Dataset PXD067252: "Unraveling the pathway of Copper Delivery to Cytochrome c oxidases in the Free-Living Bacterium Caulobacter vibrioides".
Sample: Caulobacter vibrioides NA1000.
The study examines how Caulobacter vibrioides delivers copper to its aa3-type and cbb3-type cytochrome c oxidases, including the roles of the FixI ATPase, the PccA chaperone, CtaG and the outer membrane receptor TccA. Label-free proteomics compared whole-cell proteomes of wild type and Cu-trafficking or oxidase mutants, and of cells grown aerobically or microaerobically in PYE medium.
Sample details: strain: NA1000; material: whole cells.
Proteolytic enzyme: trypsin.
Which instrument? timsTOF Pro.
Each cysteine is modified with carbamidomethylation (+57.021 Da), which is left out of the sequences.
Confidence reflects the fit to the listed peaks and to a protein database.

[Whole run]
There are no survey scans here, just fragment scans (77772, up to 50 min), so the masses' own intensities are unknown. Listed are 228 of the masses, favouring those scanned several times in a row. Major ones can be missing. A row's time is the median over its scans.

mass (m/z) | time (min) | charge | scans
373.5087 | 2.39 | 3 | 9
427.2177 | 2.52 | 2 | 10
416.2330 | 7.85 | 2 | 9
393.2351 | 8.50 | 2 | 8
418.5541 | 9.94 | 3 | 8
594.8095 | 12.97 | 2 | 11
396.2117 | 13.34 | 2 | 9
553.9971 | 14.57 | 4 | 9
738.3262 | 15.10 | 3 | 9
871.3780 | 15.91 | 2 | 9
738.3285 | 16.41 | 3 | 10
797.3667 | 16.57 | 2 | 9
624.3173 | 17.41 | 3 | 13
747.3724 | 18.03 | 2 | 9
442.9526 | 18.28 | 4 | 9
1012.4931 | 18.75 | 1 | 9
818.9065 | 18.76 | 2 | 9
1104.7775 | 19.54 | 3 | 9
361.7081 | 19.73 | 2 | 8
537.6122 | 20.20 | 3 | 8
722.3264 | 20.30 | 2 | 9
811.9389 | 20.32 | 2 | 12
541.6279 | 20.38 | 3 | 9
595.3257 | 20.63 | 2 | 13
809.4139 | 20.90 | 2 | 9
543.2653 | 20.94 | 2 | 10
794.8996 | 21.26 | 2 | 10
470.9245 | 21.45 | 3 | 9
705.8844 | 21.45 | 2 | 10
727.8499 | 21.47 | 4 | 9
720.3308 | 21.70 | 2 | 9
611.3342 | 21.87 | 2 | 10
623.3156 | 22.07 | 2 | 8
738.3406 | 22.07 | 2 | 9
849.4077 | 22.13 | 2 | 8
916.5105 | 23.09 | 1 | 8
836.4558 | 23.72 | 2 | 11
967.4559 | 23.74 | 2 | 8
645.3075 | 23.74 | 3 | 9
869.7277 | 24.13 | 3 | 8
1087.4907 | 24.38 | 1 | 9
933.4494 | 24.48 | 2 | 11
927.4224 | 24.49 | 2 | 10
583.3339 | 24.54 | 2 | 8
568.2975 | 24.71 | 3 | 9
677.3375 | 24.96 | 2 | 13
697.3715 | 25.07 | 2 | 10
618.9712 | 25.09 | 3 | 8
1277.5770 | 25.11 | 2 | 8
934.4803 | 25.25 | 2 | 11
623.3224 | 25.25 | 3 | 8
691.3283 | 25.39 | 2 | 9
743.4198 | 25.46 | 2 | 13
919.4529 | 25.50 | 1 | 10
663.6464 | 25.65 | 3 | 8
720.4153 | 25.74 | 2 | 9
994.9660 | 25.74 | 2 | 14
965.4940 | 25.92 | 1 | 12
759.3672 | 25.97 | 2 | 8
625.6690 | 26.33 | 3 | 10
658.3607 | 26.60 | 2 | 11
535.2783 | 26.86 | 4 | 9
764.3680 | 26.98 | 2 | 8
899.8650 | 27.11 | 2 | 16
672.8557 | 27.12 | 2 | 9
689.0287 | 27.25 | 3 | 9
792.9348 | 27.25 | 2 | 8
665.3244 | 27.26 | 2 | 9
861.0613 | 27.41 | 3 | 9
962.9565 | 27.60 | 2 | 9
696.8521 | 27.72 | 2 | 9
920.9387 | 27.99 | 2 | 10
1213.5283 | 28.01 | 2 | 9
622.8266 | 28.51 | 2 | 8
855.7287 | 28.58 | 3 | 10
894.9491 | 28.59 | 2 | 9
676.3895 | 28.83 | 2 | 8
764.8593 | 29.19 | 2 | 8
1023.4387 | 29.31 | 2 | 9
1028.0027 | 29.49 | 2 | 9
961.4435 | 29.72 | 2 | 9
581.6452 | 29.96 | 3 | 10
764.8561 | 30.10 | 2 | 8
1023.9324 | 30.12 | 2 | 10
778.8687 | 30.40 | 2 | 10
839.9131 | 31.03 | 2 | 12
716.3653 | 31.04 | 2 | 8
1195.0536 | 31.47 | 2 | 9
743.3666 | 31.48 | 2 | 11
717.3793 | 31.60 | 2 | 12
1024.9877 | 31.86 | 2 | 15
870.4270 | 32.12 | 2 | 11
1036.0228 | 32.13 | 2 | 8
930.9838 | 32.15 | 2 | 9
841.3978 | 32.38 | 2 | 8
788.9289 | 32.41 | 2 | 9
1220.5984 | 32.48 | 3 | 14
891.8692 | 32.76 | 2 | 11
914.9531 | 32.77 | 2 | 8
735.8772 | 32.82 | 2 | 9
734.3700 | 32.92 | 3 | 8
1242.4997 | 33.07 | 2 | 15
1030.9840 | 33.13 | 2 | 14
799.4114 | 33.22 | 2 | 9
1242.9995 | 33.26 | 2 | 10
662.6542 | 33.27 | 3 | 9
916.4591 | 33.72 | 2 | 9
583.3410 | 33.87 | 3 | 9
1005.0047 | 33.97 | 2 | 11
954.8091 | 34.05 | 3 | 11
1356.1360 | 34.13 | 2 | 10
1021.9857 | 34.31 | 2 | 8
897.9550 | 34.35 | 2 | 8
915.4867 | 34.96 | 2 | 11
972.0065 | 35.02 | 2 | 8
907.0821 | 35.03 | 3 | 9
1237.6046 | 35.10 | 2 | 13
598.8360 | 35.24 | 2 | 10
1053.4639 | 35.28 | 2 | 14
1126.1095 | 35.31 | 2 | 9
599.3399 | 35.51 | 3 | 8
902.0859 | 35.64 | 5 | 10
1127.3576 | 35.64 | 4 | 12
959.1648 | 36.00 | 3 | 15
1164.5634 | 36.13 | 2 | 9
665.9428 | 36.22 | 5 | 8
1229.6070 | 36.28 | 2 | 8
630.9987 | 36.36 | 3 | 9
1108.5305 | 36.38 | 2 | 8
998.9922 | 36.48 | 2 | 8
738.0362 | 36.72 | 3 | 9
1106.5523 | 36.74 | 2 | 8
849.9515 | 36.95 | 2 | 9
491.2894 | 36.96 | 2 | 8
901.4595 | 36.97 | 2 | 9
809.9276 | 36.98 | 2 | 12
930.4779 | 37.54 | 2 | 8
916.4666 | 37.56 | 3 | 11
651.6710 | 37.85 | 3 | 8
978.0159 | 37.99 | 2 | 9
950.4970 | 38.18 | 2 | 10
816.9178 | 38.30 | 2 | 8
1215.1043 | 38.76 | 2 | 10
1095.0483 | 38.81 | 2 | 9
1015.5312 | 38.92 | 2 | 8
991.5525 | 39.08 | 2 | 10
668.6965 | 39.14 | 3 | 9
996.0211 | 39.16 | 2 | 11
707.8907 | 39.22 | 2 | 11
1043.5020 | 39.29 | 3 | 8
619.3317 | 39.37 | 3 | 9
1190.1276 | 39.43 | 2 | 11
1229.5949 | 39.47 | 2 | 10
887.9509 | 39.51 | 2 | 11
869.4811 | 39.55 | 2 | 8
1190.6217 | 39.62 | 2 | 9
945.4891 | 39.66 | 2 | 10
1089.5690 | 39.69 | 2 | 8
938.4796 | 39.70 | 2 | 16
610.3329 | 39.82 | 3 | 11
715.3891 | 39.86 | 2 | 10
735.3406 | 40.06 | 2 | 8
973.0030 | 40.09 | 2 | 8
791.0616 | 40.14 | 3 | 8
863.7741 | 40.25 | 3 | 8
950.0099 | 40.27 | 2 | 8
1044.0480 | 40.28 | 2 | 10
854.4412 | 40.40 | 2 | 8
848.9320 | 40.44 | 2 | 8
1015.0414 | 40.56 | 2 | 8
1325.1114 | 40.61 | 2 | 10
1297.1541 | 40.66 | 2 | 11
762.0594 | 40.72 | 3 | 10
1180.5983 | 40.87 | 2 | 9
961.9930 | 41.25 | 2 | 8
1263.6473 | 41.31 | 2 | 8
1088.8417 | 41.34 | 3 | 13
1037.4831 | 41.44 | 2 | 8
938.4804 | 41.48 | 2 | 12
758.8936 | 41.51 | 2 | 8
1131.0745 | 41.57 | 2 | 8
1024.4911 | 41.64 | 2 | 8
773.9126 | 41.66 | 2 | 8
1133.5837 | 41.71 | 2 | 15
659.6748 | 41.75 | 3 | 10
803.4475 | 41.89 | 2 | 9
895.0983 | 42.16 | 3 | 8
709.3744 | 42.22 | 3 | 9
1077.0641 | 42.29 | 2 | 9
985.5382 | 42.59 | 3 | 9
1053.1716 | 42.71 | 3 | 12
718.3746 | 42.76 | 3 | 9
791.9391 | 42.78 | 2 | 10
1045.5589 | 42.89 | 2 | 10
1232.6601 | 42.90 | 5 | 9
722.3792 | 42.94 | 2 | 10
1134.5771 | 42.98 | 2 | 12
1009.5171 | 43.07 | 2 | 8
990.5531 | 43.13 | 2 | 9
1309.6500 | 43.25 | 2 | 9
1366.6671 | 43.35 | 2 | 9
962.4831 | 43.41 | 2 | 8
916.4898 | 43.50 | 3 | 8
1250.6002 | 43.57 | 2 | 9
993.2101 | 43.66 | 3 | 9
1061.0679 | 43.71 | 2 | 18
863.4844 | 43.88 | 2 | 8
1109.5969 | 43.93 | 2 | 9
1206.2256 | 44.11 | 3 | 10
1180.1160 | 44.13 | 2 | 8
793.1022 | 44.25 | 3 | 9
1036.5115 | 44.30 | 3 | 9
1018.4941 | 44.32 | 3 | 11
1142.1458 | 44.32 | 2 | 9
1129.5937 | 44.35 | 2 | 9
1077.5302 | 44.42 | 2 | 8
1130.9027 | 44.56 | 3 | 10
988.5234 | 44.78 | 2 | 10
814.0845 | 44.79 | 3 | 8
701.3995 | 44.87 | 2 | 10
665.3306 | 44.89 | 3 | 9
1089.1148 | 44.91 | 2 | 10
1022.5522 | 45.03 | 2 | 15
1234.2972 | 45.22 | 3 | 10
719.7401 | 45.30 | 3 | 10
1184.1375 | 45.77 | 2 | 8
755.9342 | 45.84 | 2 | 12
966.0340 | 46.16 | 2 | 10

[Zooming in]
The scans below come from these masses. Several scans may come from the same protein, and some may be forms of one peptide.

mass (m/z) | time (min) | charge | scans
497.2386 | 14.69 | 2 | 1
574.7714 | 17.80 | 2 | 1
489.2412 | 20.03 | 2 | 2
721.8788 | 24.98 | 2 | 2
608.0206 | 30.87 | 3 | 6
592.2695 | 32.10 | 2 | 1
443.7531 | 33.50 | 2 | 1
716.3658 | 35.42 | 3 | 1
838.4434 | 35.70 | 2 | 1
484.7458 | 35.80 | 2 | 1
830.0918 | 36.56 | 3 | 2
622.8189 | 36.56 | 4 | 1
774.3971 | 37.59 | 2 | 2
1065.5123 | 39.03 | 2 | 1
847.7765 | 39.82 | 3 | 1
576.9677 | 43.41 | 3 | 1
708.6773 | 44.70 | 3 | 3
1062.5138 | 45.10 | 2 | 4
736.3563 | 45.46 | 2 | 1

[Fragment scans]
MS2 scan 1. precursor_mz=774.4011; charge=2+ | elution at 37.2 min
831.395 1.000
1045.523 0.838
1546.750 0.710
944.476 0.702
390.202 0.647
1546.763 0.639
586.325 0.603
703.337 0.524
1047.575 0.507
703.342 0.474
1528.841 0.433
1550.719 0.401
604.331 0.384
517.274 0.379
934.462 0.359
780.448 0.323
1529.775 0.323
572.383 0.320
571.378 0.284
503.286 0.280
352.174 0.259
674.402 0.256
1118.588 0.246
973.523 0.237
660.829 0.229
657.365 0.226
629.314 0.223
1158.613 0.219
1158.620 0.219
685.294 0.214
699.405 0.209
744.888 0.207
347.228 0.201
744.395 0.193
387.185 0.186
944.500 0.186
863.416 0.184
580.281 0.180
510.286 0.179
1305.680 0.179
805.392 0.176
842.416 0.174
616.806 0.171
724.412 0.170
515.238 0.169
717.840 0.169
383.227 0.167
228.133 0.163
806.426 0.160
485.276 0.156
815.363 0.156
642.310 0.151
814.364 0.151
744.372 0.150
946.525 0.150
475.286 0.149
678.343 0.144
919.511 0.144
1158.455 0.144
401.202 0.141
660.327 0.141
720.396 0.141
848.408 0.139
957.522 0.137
Annotation:
y(9): 831.395
y(11): 1045.523
y(10): 944.476
b(3): 390.202
b(5)-H2O: 586.325
y(8): 703.337
b(5): 604.331
y(6): 517.274
b(4): 503.286
y(8)(2+): 352.174
y(12): 1158.613
b(6)-H2O: 699.405
y(13): 1305.680
b(4)-H2O: 485.276
y(9)-NH3 13C: 815.363
y(9)-NH3: 814.364
Peptide matches: {"EIFLTLQGEGGQAGK": "high"}

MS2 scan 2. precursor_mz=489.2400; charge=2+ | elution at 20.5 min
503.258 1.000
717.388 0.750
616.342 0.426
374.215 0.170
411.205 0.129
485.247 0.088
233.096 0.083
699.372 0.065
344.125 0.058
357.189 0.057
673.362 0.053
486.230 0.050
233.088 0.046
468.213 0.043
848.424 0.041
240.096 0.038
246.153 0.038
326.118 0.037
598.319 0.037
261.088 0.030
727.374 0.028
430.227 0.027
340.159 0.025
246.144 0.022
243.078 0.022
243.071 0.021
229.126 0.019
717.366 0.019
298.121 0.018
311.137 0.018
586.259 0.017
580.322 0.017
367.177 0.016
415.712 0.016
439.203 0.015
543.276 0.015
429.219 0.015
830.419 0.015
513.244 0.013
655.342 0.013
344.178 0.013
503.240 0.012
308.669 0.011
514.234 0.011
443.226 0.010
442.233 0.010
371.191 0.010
Annotation:
y(4): 503.258
y(6): 717.388
y(5): 616.342
y(3): 374.215
y(4)-H2O: 485.247
a(2): 233.096
y(6)-H2O: 699.372
b(3)-H2O: 344.125
y(3)-NH3: 357.189
y(4)-NH3: 486.230
y(7): 848.424
y(2): 246.153
y(5)-H2O: 598.319
b(2): 261.088
b(2)-H2O: 243.078
y(2)-NH3: 229.126
b(5)-H2O: 586.259
y(7)-H2O(2+): 415.712
y(7)-H2O: 830.419
internal-TIE: 344.178
y(5)(2+): 308.669
internal-IEQ: 371.191
Peptide matches: {"EMTIEQAR": "very high"}

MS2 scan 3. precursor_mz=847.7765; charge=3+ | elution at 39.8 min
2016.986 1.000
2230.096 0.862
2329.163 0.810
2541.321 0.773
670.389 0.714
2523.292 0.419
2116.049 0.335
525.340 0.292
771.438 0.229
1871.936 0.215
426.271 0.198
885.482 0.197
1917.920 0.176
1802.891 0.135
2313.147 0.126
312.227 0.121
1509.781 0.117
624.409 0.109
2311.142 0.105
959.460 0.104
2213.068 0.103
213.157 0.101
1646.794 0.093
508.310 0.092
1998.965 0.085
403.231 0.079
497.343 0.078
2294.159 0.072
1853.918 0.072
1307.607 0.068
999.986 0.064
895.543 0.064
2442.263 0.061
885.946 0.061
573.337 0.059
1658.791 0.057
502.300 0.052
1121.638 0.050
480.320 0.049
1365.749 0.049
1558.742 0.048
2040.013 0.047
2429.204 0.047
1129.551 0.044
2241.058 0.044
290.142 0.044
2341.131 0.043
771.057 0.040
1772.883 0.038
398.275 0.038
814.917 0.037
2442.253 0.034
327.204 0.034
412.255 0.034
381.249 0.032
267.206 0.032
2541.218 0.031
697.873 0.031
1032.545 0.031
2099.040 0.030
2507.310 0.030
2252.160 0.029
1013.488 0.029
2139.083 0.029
Annotation:
y(17): 2016.986
y(19): 2230.096
y(20): 2329.163
precursor: 2541.321
y(6): 670.389
y(18): 2116.049
b(5): 525.340
y(7): 771.438
b(16): 1871.936
b(4): 426.271
y(8): 885.482
y(16): 1917.920
y(15): 1802.891
b(3): 312.227
b(13): 1509.781
b(6): 624.409
y(20)-H2O: 2311.142
y(16)(2+): 959.460
y(19)-NH3: 2213.068
b(2): 213.157
y(14): 1646.794
b(5)-NH3: 508.310
y(17)-H2O: 1998.965
y(3): 403.231
a(5): 497.343
b(16)-H2O: 1853.918
y(11): 1307.607
y(17)-H2O(2+): 999.986
b(8): 895.543
b(15)(2+): 885.946
y(5): 573.337
y(4): 502.300
b(10): 1121.638
b(18): 2040.013
y(2): 290.142
a(4): 398.275
y(21): 2442.253
internal-LVN: 327.204
internal-VNVV: 412.255
internal-PAVI: 381.249
b(12)(2+): 697.873
y(9): 1032.545
y(18)-NH3: 2099.040
b(20): 2252.160
b(19): 2139.083
Peptide matches: {"VLVNVVDRPELCDFNTPAVIDR": "very high"}

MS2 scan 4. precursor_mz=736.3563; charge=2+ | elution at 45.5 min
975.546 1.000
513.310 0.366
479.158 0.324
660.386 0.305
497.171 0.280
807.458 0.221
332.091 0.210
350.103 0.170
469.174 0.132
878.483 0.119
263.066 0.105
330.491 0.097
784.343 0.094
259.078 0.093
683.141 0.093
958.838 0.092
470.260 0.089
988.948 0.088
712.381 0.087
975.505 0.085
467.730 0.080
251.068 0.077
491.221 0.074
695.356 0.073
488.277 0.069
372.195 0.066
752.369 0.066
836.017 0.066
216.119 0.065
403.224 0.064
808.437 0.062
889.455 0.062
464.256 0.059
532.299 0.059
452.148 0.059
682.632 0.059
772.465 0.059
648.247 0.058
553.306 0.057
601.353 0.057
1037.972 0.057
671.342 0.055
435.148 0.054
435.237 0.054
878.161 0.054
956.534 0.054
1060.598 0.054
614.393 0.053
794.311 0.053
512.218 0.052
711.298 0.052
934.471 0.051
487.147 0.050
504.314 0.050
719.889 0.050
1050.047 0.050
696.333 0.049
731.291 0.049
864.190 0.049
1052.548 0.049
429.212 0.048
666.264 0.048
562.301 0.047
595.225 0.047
Annotation:
y(9): 975.546
y(5): 513.310
b(4)-H2O: 479.158
y(6): 660.386
b(4): 497.171
y(7): 807.458
b(3)-H2O: 332.091
b(3): 350.103
a(4): 469.174
y(8): 878.483
y(9)(2+): 488.277
Peptide matches: {"M(ox)DSFPAFFPLAGR": "very high"}

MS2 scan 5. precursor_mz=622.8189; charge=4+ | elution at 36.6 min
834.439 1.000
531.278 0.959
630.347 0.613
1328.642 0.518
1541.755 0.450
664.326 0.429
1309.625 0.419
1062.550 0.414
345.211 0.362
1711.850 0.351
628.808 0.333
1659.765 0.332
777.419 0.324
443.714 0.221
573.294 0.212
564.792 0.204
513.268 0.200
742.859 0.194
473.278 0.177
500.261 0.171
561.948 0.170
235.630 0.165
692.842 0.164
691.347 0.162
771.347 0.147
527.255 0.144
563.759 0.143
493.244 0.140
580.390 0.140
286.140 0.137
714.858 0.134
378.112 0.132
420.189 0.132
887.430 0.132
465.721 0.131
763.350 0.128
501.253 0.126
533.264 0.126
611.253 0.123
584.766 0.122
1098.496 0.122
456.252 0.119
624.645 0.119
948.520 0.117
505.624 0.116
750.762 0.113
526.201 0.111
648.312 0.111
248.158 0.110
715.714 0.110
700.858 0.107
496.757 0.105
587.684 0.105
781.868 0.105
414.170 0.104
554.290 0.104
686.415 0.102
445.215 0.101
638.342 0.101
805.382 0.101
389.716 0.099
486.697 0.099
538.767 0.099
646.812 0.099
Annotation:
y(8): 834.439
y(5): 531.278
y(6): 630.347
b(14): 1541.755
b(12)(2+): 664.326
b(12)-H2O: 1309.625
y(10): 1062.550
y(3): 345.211
b(16): 1711.850
b(11)(2+): 628.808
y(7): 777.419
b(8)(2+): 443.714
y(5)-H2O: 513.268
b(4): 473.278
b(9)(2+): 500.261
internal-AVD: 286.140
b(4)-NH3: 456.252
y(2): 248.158
Peptide matches: {"TKKDPDSNIEQAVDLGFVGEPTK": "very high"}

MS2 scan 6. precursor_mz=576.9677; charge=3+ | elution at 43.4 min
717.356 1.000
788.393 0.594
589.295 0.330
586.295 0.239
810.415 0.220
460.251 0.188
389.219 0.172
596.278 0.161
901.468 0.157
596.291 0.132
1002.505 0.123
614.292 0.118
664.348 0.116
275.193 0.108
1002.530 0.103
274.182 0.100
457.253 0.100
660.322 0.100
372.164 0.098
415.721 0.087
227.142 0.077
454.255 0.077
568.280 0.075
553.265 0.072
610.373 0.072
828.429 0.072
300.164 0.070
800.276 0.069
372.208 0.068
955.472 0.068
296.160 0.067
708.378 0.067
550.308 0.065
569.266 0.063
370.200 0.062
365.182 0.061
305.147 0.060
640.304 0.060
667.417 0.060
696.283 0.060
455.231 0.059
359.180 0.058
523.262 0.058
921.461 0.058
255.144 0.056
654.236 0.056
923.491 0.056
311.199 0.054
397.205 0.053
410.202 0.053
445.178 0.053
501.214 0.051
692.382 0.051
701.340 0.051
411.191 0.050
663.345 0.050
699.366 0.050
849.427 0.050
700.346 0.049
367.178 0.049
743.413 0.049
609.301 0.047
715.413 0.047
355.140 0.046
Annotation:
y(7): 717.356
y(8): 788.393
y(5): 589.295
b(7)-H2O: 810.415
y(4): 460.251
y(3): 389.219
b(5)-H2O: 596.278
y(9): 901.468
b(5): 614.292
y(10): 1002.530
y(2): 274.182
y(6): 660.322
internal-ANW: 372.164
b(7): 828.429
b(3)-H2O: 296.160
y(13)(2+): 708.378
y(7)(2+): 359.180
b(8)-H2O: 923.491
b(4)-H2O: 410.202
b(4)-NH3: 411.191
y(13)-H2O(2+): 699.366
Peptide matches: {"EIANWITLAGAEADVR": "very high"}

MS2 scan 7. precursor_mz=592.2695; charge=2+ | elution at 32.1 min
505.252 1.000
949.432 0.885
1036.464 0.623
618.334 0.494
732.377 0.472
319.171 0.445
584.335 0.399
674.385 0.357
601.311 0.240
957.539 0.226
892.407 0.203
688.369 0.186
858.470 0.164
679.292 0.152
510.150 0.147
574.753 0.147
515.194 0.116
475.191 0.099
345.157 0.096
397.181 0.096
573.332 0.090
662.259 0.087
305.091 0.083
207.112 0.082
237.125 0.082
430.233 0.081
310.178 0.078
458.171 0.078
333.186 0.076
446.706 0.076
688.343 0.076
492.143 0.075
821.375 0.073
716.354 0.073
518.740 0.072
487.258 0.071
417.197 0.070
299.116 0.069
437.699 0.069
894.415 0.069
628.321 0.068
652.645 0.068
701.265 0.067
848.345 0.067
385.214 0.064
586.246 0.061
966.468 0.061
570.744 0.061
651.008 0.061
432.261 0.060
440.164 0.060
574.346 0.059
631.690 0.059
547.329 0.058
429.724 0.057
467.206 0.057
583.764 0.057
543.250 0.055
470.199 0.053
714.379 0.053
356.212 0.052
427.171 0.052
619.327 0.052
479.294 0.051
Annotation:
y(4): 505.252
y(8): 949.432
y(9): 1036.464
y(5): 618.334
y(6): 732.377
y(3): 319.171
y(5)-NH3: 601.311
y(7): 892.407
b(6): 679.292
b(6)-NH3: 662.259
internal-SGC: 305.091
a(2): 207.112
y(7)(2+): 446.706
y(9)(2+): 518.740
y(7)-H2O(2+): 437.699
b(7)-NH3: 848.345
precursor-NH3(2+): 583.764
y(6)-H2O: 714.379
Peptide matches: {"FSGCNLWSGR": "very high"}

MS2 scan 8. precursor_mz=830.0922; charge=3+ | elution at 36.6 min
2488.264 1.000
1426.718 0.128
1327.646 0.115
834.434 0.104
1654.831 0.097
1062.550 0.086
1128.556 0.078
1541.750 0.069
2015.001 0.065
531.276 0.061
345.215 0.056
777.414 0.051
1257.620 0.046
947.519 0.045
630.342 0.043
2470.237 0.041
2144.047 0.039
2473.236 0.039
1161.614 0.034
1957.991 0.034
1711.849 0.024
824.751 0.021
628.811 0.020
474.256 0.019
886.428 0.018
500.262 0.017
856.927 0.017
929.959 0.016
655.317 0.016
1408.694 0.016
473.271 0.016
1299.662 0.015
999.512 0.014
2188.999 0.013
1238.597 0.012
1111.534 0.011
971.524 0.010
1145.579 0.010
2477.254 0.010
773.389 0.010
Same neutral mass as scan 5, at another charge and at about the same time. Recurring here: that scan's b(14), b(16), y(3), y(5), y(6), y(7), y(8) and y(10).
Annotation:
precursor: 2488.264
b(13): 1426.718
b(12): 1327.646
y(8): 834.434
b(15): 1654.831
y(10): 1062.550
b(10): 1128.556
b(14): 1541.750
b(19): 2015.001
y(5): 531.276
y(3): 345.215
y(7): 777.414
y(9): 947.519
y(6): 630.342
b(20): 2144.047
y(11): 1161.614
b(18): 1957.991
b(16): 1711.849
b(11)(2+): 628.811
y(4): 474.256
b(8): 886.428
b(9)(2+): 500.262
b(17)(2+): 929.959
b(12)-H2O(2+): 655.317
b(13)-H2O: 1408.694
b(4): 473.271
a(12): 1299.662
b(9): 999.512
b(11)-H2O: 1238.597
b(10)-NH3: 1111.534
Peptide matches: {"TKKDPDSNIEQAVDLGFVGEPTK": "very high"}

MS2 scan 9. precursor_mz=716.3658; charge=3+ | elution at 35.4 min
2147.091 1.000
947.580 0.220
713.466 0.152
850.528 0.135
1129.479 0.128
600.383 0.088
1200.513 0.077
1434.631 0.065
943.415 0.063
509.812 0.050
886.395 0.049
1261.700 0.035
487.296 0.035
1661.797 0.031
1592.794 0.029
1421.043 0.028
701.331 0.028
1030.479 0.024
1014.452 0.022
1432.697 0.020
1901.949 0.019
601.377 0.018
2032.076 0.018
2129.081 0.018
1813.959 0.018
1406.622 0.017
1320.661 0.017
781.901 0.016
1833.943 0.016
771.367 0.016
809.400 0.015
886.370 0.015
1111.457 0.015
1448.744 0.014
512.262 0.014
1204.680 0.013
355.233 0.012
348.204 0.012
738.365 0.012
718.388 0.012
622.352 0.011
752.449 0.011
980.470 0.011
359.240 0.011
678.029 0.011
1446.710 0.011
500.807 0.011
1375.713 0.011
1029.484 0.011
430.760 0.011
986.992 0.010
Annotation:
precursor: 2147.091
y(8): 947.580
y(6): 713.466
y(7): 850.528
b(11): 1129.479
y(5): 600.383
b(12): 1200.513
b(14): 1434.631
b(9): 943.415
y(9)(2+): 509.812
b(8): 886.395
y(12): 1261.700
y(4): 487.296
b(10): 1014.452
b(18): 1901.949
y(19): 2032.076
y(17)-H2O: 1813.959
y(15)(2+): 781.901
b(7): 771.367
b(11)-H2O: 1111.457
y(11): 1204.680
internal-LIQ: 355.233
internal-PHL: 348.204
y(12)-H2O(2+): 622.352
y(3): 359.240
y(19)(3+): 678.029
b(19)(2+): 986.992
Peptide matches: {"DAERLDADGADAPHLIQLAR": "very high"}

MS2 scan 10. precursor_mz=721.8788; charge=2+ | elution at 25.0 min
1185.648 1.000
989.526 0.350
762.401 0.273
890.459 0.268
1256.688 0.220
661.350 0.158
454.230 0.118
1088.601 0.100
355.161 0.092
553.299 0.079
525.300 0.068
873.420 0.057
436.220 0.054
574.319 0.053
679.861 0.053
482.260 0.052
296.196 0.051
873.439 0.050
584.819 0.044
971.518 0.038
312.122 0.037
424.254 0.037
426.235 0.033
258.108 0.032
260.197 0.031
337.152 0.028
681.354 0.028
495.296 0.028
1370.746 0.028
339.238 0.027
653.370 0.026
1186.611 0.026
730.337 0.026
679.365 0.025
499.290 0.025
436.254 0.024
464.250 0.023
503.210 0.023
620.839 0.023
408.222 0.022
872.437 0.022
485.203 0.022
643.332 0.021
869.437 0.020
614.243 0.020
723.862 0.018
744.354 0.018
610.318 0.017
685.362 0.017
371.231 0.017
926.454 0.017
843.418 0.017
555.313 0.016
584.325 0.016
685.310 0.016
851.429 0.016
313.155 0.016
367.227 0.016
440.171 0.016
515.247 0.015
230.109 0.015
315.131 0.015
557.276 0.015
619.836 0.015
Annotation:
y(11): 1185.648
y(9): 989.526
y(7): 762.401
y(8): 890.459
y(12): 1256.688
y(6): 661.350
b(5): 454.230
y(10): 1088.601
b(4): 355.161
b(6): 553.299
a(6): 525.300
b(5)-H2O: 436.220
y(5): 574.319
internal-PVV: 296.196
y(8)-NH3: 873.439
y(11)-NH3(2+): 584.819
y(9)-H2O: 971.518
internal-PVVQ: 424.254
a(5): 426.235
b(3): 258.108
y(2): 260.197
b(4)-H2O: 337.152
b(7): 681.354
y(4)-H2O: 499.290
b(9): 869.437
y(3)-H2O: 371.231
b(10): 926.454
y(11)-H2O(2+): 584.325
b(9)-H2O: 851.429
internal-GQE: 315.131
y(12)-H2O(2+): 619.836
Peptide matches: {"ADAPVVQTSGQELK": "very high"}

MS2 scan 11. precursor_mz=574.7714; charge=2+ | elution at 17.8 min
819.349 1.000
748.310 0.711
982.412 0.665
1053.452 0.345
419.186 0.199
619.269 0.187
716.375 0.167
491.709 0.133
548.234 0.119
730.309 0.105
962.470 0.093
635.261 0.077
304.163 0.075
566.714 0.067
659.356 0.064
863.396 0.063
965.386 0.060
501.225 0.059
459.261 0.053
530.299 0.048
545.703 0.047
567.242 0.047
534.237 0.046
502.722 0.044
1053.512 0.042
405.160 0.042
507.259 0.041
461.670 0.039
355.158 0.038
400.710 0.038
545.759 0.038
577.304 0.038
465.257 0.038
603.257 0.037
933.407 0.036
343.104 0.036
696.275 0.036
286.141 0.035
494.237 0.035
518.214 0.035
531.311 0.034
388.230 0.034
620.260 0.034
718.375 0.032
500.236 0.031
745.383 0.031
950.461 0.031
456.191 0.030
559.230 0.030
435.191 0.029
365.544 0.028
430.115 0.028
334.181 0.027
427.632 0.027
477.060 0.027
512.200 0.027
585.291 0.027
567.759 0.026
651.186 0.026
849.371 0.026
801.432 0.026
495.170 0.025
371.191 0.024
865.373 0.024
Annotation:
y(8): 716.375
y(10): 962.470
y(7): 659.356
y(9): 863.396
y(5): 459.261
y(6): 530.299
b(3): 286.141
y(4): 388.230
Peptide matches: {"DAVM(ox)GEAAAAAR": "high"}

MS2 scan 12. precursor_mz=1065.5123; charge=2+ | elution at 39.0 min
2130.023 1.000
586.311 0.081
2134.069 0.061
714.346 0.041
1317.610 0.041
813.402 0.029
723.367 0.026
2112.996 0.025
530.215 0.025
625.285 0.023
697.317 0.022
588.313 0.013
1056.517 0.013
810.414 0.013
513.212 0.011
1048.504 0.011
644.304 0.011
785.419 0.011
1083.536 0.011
Annotation:
precursor: 2130.023
y(4): 586.311
b(7): 714.346
y(10): 1317.610
b(8): 813.402
y(5): 723.367
b(5): 530.215
b(6)-H2O: 625.285
b(7)-NH3: 697.317
precursor-H2O(2+): 1056.517
y(6): 810.414
a(8): 785.419
y(8): 1083.536
Peptide matches: {"DANTQLAVAYCLSHPQWR": "high"}

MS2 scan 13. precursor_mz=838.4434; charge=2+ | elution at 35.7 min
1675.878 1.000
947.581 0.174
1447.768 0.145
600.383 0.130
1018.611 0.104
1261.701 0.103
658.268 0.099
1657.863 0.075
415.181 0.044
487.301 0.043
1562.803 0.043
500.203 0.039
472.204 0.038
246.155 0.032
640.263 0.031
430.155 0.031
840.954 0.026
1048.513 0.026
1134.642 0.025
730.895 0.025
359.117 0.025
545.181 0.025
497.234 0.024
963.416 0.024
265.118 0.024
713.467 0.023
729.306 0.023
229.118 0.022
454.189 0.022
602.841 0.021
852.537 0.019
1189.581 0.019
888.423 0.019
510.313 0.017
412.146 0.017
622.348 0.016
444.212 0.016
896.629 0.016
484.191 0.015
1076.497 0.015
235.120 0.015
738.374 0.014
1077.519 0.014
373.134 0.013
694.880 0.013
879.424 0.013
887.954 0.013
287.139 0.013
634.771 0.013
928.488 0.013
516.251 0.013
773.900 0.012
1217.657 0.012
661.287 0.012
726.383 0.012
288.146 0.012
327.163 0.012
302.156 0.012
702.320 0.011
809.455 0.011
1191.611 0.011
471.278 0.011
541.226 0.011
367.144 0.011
Compared with scan 9, the neutral mass is about 471.20 Da lighter. Shared peaks include that scan's y(4), y(5), y(6), y(8) and y(12). Shifted by that mass: that scan's b(8) to 415.181 (b(4) here), b(9) to 472.204 (b(5) here), b(11) to 658.268 (b(7) here), b(12) to 729.306 (b(8) here), b(14) to 963.416 (b(10) here).
Annotation:
precursor: 1675.878
y(8): 947.581
y(14): 1447.768
y(5): 600.383
y(9): 1018.611
y(12): 1261.701
b(7): 658.268
b(4): 415.181
y(4): 487.301
y(15): 1562.803
b(5): 472.204
y(2): 246.155
b(7)-H2O: 640.263
a(11): 1048.513
internal-DADG: 359.117
b(10): 963.416
y(6): 713.467
b(8): 729.306
b(2): 229.118
b(5)-H2O: 454.189
y(11)(2+): 602.841
b(12): 1189.581
y(12)-H2O(2+): 622.348
a(5): 444.212
b(11): 1076.497
Peptide matches: {"LDADGADAPHLIQLAR": "very high"}

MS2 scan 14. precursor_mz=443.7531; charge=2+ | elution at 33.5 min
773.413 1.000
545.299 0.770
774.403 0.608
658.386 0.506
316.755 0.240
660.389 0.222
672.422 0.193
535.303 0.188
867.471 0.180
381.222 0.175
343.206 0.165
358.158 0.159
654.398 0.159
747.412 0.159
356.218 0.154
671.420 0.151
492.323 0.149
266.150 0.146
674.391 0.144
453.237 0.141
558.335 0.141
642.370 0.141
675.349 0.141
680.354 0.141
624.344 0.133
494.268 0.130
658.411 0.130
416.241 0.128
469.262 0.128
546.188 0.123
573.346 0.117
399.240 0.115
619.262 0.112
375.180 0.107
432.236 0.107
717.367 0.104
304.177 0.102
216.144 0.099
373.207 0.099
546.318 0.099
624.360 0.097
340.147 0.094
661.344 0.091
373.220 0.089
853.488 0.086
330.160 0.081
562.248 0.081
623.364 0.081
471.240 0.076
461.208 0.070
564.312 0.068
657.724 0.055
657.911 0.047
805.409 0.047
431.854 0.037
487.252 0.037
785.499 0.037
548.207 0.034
Annotation:
y(6): 773.413
y(5): 658.386
b(3): 358.158
b(4)-H2O: 453.237
y(3)-NH3: 399.240
b(3)-H2O: 340.147
a(3): 330.160
b(4): 471.240
Peptide matches: {"LDELQIR": "high"}

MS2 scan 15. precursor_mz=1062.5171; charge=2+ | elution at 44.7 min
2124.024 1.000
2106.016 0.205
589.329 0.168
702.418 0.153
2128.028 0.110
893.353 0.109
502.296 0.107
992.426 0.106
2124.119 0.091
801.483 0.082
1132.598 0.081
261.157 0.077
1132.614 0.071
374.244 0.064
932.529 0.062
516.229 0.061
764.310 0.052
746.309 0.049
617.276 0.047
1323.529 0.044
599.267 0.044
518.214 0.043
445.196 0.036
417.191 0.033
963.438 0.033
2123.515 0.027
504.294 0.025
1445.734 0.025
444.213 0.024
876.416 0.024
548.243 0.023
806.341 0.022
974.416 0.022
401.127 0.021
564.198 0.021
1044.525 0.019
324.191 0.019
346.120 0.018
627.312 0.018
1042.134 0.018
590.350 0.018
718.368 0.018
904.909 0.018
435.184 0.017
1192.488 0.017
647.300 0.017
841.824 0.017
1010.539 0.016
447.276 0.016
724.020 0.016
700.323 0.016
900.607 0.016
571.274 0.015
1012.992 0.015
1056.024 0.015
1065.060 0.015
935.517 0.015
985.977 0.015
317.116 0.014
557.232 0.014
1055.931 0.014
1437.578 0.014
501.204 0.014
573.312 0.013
Annotation:
precursor: 2124.024
y(6): 589.329
y(7): 702.418
b(8): 893.353
y(5): 502.296
b(9): 992.426
y(8): 801.483
y(11): 1132.598
y(2): 261.157
y(3): 374.244
y(9): 932.529
b(5): 516.229
b(7): 764.310
b(7)-H2O: 746.309
b(6): 617.276
b(12): 1323.529
b(6)-H2O: 599.267
b(4): 445.196
b(9)-H2O: 974.416
y(10)-NH3: 1044.525
b(11): 1192.488
y(19)(2+): 1012.992
Peptide matches: {"VTDEATM(ox)EVAEMVLSGAINK": "very high"}

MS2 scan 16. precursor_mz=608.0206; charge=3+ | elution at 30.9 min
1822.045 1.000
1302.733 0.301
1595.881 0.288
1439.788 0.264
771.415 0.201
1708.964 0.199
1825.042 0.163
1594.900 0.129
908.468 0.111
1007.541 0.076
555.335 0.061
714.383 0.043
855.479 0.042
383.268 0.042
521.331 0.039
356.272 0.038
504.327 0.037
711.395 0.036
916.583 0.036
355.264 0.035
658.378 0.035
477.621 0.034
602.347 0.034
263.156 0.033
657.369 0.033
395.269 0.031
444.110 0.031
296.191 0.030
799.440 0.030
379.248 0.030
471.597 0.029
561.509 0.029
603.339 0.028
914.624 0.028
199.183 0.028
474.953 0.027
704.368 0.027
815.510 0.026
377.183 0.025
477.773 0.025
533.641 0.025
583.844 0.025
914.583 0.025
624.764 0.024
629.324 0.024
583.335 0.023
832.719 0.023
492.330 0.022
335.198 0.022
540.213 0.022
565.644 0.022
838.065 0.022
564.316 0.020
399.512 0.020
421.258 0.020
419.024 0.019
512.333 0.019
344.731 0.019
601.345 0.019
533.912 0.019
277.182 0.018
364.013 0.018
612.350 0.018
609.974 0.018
Annotation:
precursor: 1822.045
y(13): 1302.733
y(16): 1595.881
y(14): 1439.788
y(8): 771.415
y(17): 1708.964
y(9): 908.468
y(10): 1007.541
y(7): 714.383
b(4): 383.268
y(14)-H2O(2+): 711.395
precursor-NH3(3+): 602.347
y(6): 657.369
y(12)(2+): 603.339
a(2): 199.183
b(8): 815.510
b(9): 914.583
Peptide matches: {"LLGVHPVVVHGGGPQISR": "very high"}

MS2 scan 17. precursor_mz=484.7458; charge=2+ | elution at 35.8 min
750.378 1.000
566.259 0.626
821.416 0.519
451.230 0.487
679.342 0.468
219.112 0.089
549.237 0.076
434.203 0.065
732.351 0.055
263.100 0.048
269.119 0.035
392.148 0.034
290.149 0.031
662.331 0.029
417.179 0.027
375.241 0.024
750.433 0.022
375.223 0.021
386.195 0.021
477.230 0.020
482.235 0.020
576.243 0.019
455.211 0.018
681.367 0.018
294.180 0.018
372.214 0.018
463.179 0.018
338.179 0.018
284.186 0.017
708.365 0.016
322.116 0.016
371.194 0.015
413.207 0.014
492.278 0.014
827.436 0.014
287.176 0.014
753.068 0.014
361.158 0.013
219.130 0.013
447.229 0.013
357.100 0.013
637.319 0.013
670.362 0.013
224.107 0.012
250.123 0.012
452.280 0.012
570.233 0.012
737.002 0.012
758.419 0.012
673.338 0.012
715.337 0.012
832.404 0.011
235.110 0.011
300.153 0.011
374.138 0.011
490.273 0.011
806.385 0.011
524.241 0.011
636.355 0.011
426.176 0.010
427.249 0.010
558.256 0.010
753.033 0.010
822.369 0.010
Annotation:
y(6): 750.378
y(4): 566.259
y(7): 821.416
y(3): 451.230
y(5): 679.342
b(2): 219.112
y(3)-NH3: 434.203
internal-DFE: 392.148
b(3): 290.149
internal-AALD: 371.194
internal-DFE-H2O: 374.138
Peptide matches: {"FAALDFER": "very high"}

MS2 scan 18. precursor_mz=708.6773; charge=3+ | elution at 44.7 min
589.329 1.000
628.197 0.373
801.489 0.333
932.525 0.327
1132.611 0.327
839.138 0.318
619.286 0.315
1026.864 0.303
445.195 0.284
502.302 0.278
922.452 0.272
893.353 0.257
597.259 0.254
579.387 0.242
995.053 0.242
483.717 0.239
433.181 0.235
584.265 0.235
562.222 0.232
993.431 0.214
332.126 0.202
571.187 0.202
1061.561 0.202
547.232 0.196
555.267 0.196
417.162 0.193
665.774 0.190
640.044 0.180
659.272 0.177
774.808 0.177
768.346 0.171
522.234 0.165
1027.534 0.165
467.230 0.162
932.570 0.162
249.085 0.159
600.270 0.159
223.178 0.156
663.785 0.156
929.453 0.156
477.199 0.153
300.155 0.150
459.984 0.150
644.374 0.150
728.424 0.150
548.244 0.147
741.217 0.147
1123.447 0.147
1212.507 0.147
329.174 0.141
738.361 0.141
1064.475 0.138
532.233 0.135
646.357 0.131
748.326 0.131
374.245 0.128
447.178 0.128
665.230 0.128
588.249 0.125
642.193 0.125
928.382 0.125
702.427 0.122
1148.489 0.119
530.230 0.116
The same neutral mass as scan 15, in a different charge state and at about the same time. Shared peaks include that scan's b(8), y(3), y(5), y(6), y(7), y(8), y(9) and y(11).
Annotation:
y(6): 589.329
y(8): 801.489
y(9): 932.525
y(11): 1132.611
b(4): 445.195
y(5): 502.302
b(8): 893.353
y(10): 1061.561
internal-TDEA: 417.162
internal-EVA: 300.155
y(3): 374.245
y(7): 702.427
Peptide matches: {"VTDEATM(ox)EVAEMVLSGAINK": "very high"}

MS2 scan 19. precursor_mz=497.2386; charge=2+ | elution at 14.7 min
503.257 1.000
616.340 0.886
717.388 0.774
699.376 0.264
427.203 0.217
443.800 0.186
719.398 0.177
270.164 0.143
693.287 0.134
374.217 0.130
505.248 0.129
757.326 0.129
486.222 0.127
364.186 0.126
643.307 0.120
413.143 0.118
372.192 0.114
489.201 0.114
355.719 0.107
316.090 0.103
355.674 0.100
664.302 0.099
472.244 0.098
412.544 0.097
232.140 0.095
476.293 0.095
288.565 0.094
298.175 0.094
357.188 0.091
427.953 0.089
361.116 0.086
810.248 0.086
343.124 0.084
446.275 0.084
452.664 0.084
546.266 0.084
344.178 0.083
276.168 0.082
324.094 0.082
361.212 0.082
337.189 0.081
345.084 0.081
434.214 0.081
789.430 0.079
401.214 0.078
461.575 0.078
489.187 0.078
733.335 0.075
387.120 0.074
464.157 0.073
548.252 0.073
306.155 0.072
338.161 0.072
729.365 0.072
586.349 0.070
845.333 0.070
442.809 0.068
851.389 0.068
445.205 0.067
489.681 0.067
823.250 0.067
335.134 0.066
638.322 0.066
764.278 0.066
Compared with scan 2, this peptide measures about 16.00 Da heavier. Shared peaks include scan 2's y(3), y(4), y(5) and y(6).
Annotation:
y(4): 503.257
y(5): 616.340
y(6): 717.388
y(6)-H2O: 699.376
y(3): 374.217
y(4)-NH3: 486.222
y(3)-NH3: 357.188
Peptide matches: {"EM(ox)TIEQAR": "very high"}

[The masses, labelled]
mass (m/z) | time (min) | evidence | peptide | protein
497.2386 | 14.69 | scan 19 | EM(ox)TIEQAR | argB
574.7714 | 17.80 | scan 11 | DAVM(ox)GEAAAAAR | precorrin-2 dehydrogenase (A0A0H3C2J6)
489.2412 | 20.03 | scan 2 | EMTIEQAR | argB
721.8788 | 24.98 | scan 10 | ADAPVVQTSGQELK | queE
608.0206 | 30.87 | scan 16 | LLGVHPVVVHGGGPQISR | argB
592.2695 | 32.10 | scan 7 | FSGCNLWSGR | queE
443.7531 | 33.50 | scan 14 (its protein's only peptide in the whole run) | LDELQIR | Uncharacterized protein (A0A290MKB6) (rests on one peptide)
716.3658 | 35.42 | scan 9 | DAERLDADGADAPHLIQLAR | precorrin-2 dehydrogenase (A0A0H3C2J6)
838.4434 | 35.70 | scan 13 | LDADGADAPHLIQLAR | precorrin-2 dehydrogenase (A0A0H3C2J6)
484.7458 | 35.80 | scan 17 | FAALDFER | queE
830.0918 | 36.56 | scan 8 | TKKDPDSNIEQAVDLGFVGEPTK | argB
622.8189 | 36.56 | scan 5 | TKKDPDSNIEQAVDLGFVGEPTK | argB
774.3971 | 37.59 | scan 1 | EIFLTLQGEGGQAGK | queE
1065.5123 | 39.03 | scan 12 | DANTQLAVAYCLSHPQWR | queE
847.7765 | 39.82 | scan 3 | VLVNVVDRPELCDFNTPAVIDR | precorrin-2 dehydrogenase (A0A0H3C2J6)
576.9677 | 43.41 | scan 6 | EIANWITLAGAEADVR | argB
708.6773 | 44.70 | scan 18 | VTDEATM(ox)EVAEMVLSGAINK | argB
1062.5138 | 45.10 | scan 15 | VTDEATM(ox)EVAEMVLSGAINK | argB
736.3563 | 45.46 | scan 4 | M(ox)DSFPAFFPLAGR | precorrin-2 dehydrogenase (A0A0H3C2J6)

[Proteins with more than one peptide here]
- Scans 1, 7, 10, 12 and 17: 5 peptides of 7-carboxy-7-deazaguanine synthase (queE, Q9A3P3). These scans cover residues 7-21, 28-37, 136-149, 162-169 and 181-198 of its 210 residues.
- Scans 2, 5, 6, 8, 15, 16, 18 and 19: 5 peptides of Acetylglutamate kinase (argB, B8GYF5). These scans cover residues 58-75, 92-127, 147-169 and 240-247 of its 304 residues.
- Scans 3, 4, 9, 11 and 13: 5 peptides of precorrin-2 dehydrogenase (CCNA_00024, A0A0H3C2J6). These scans cover residues 1-13, 80-101, 163-174 and 242-261 of its 296 residues.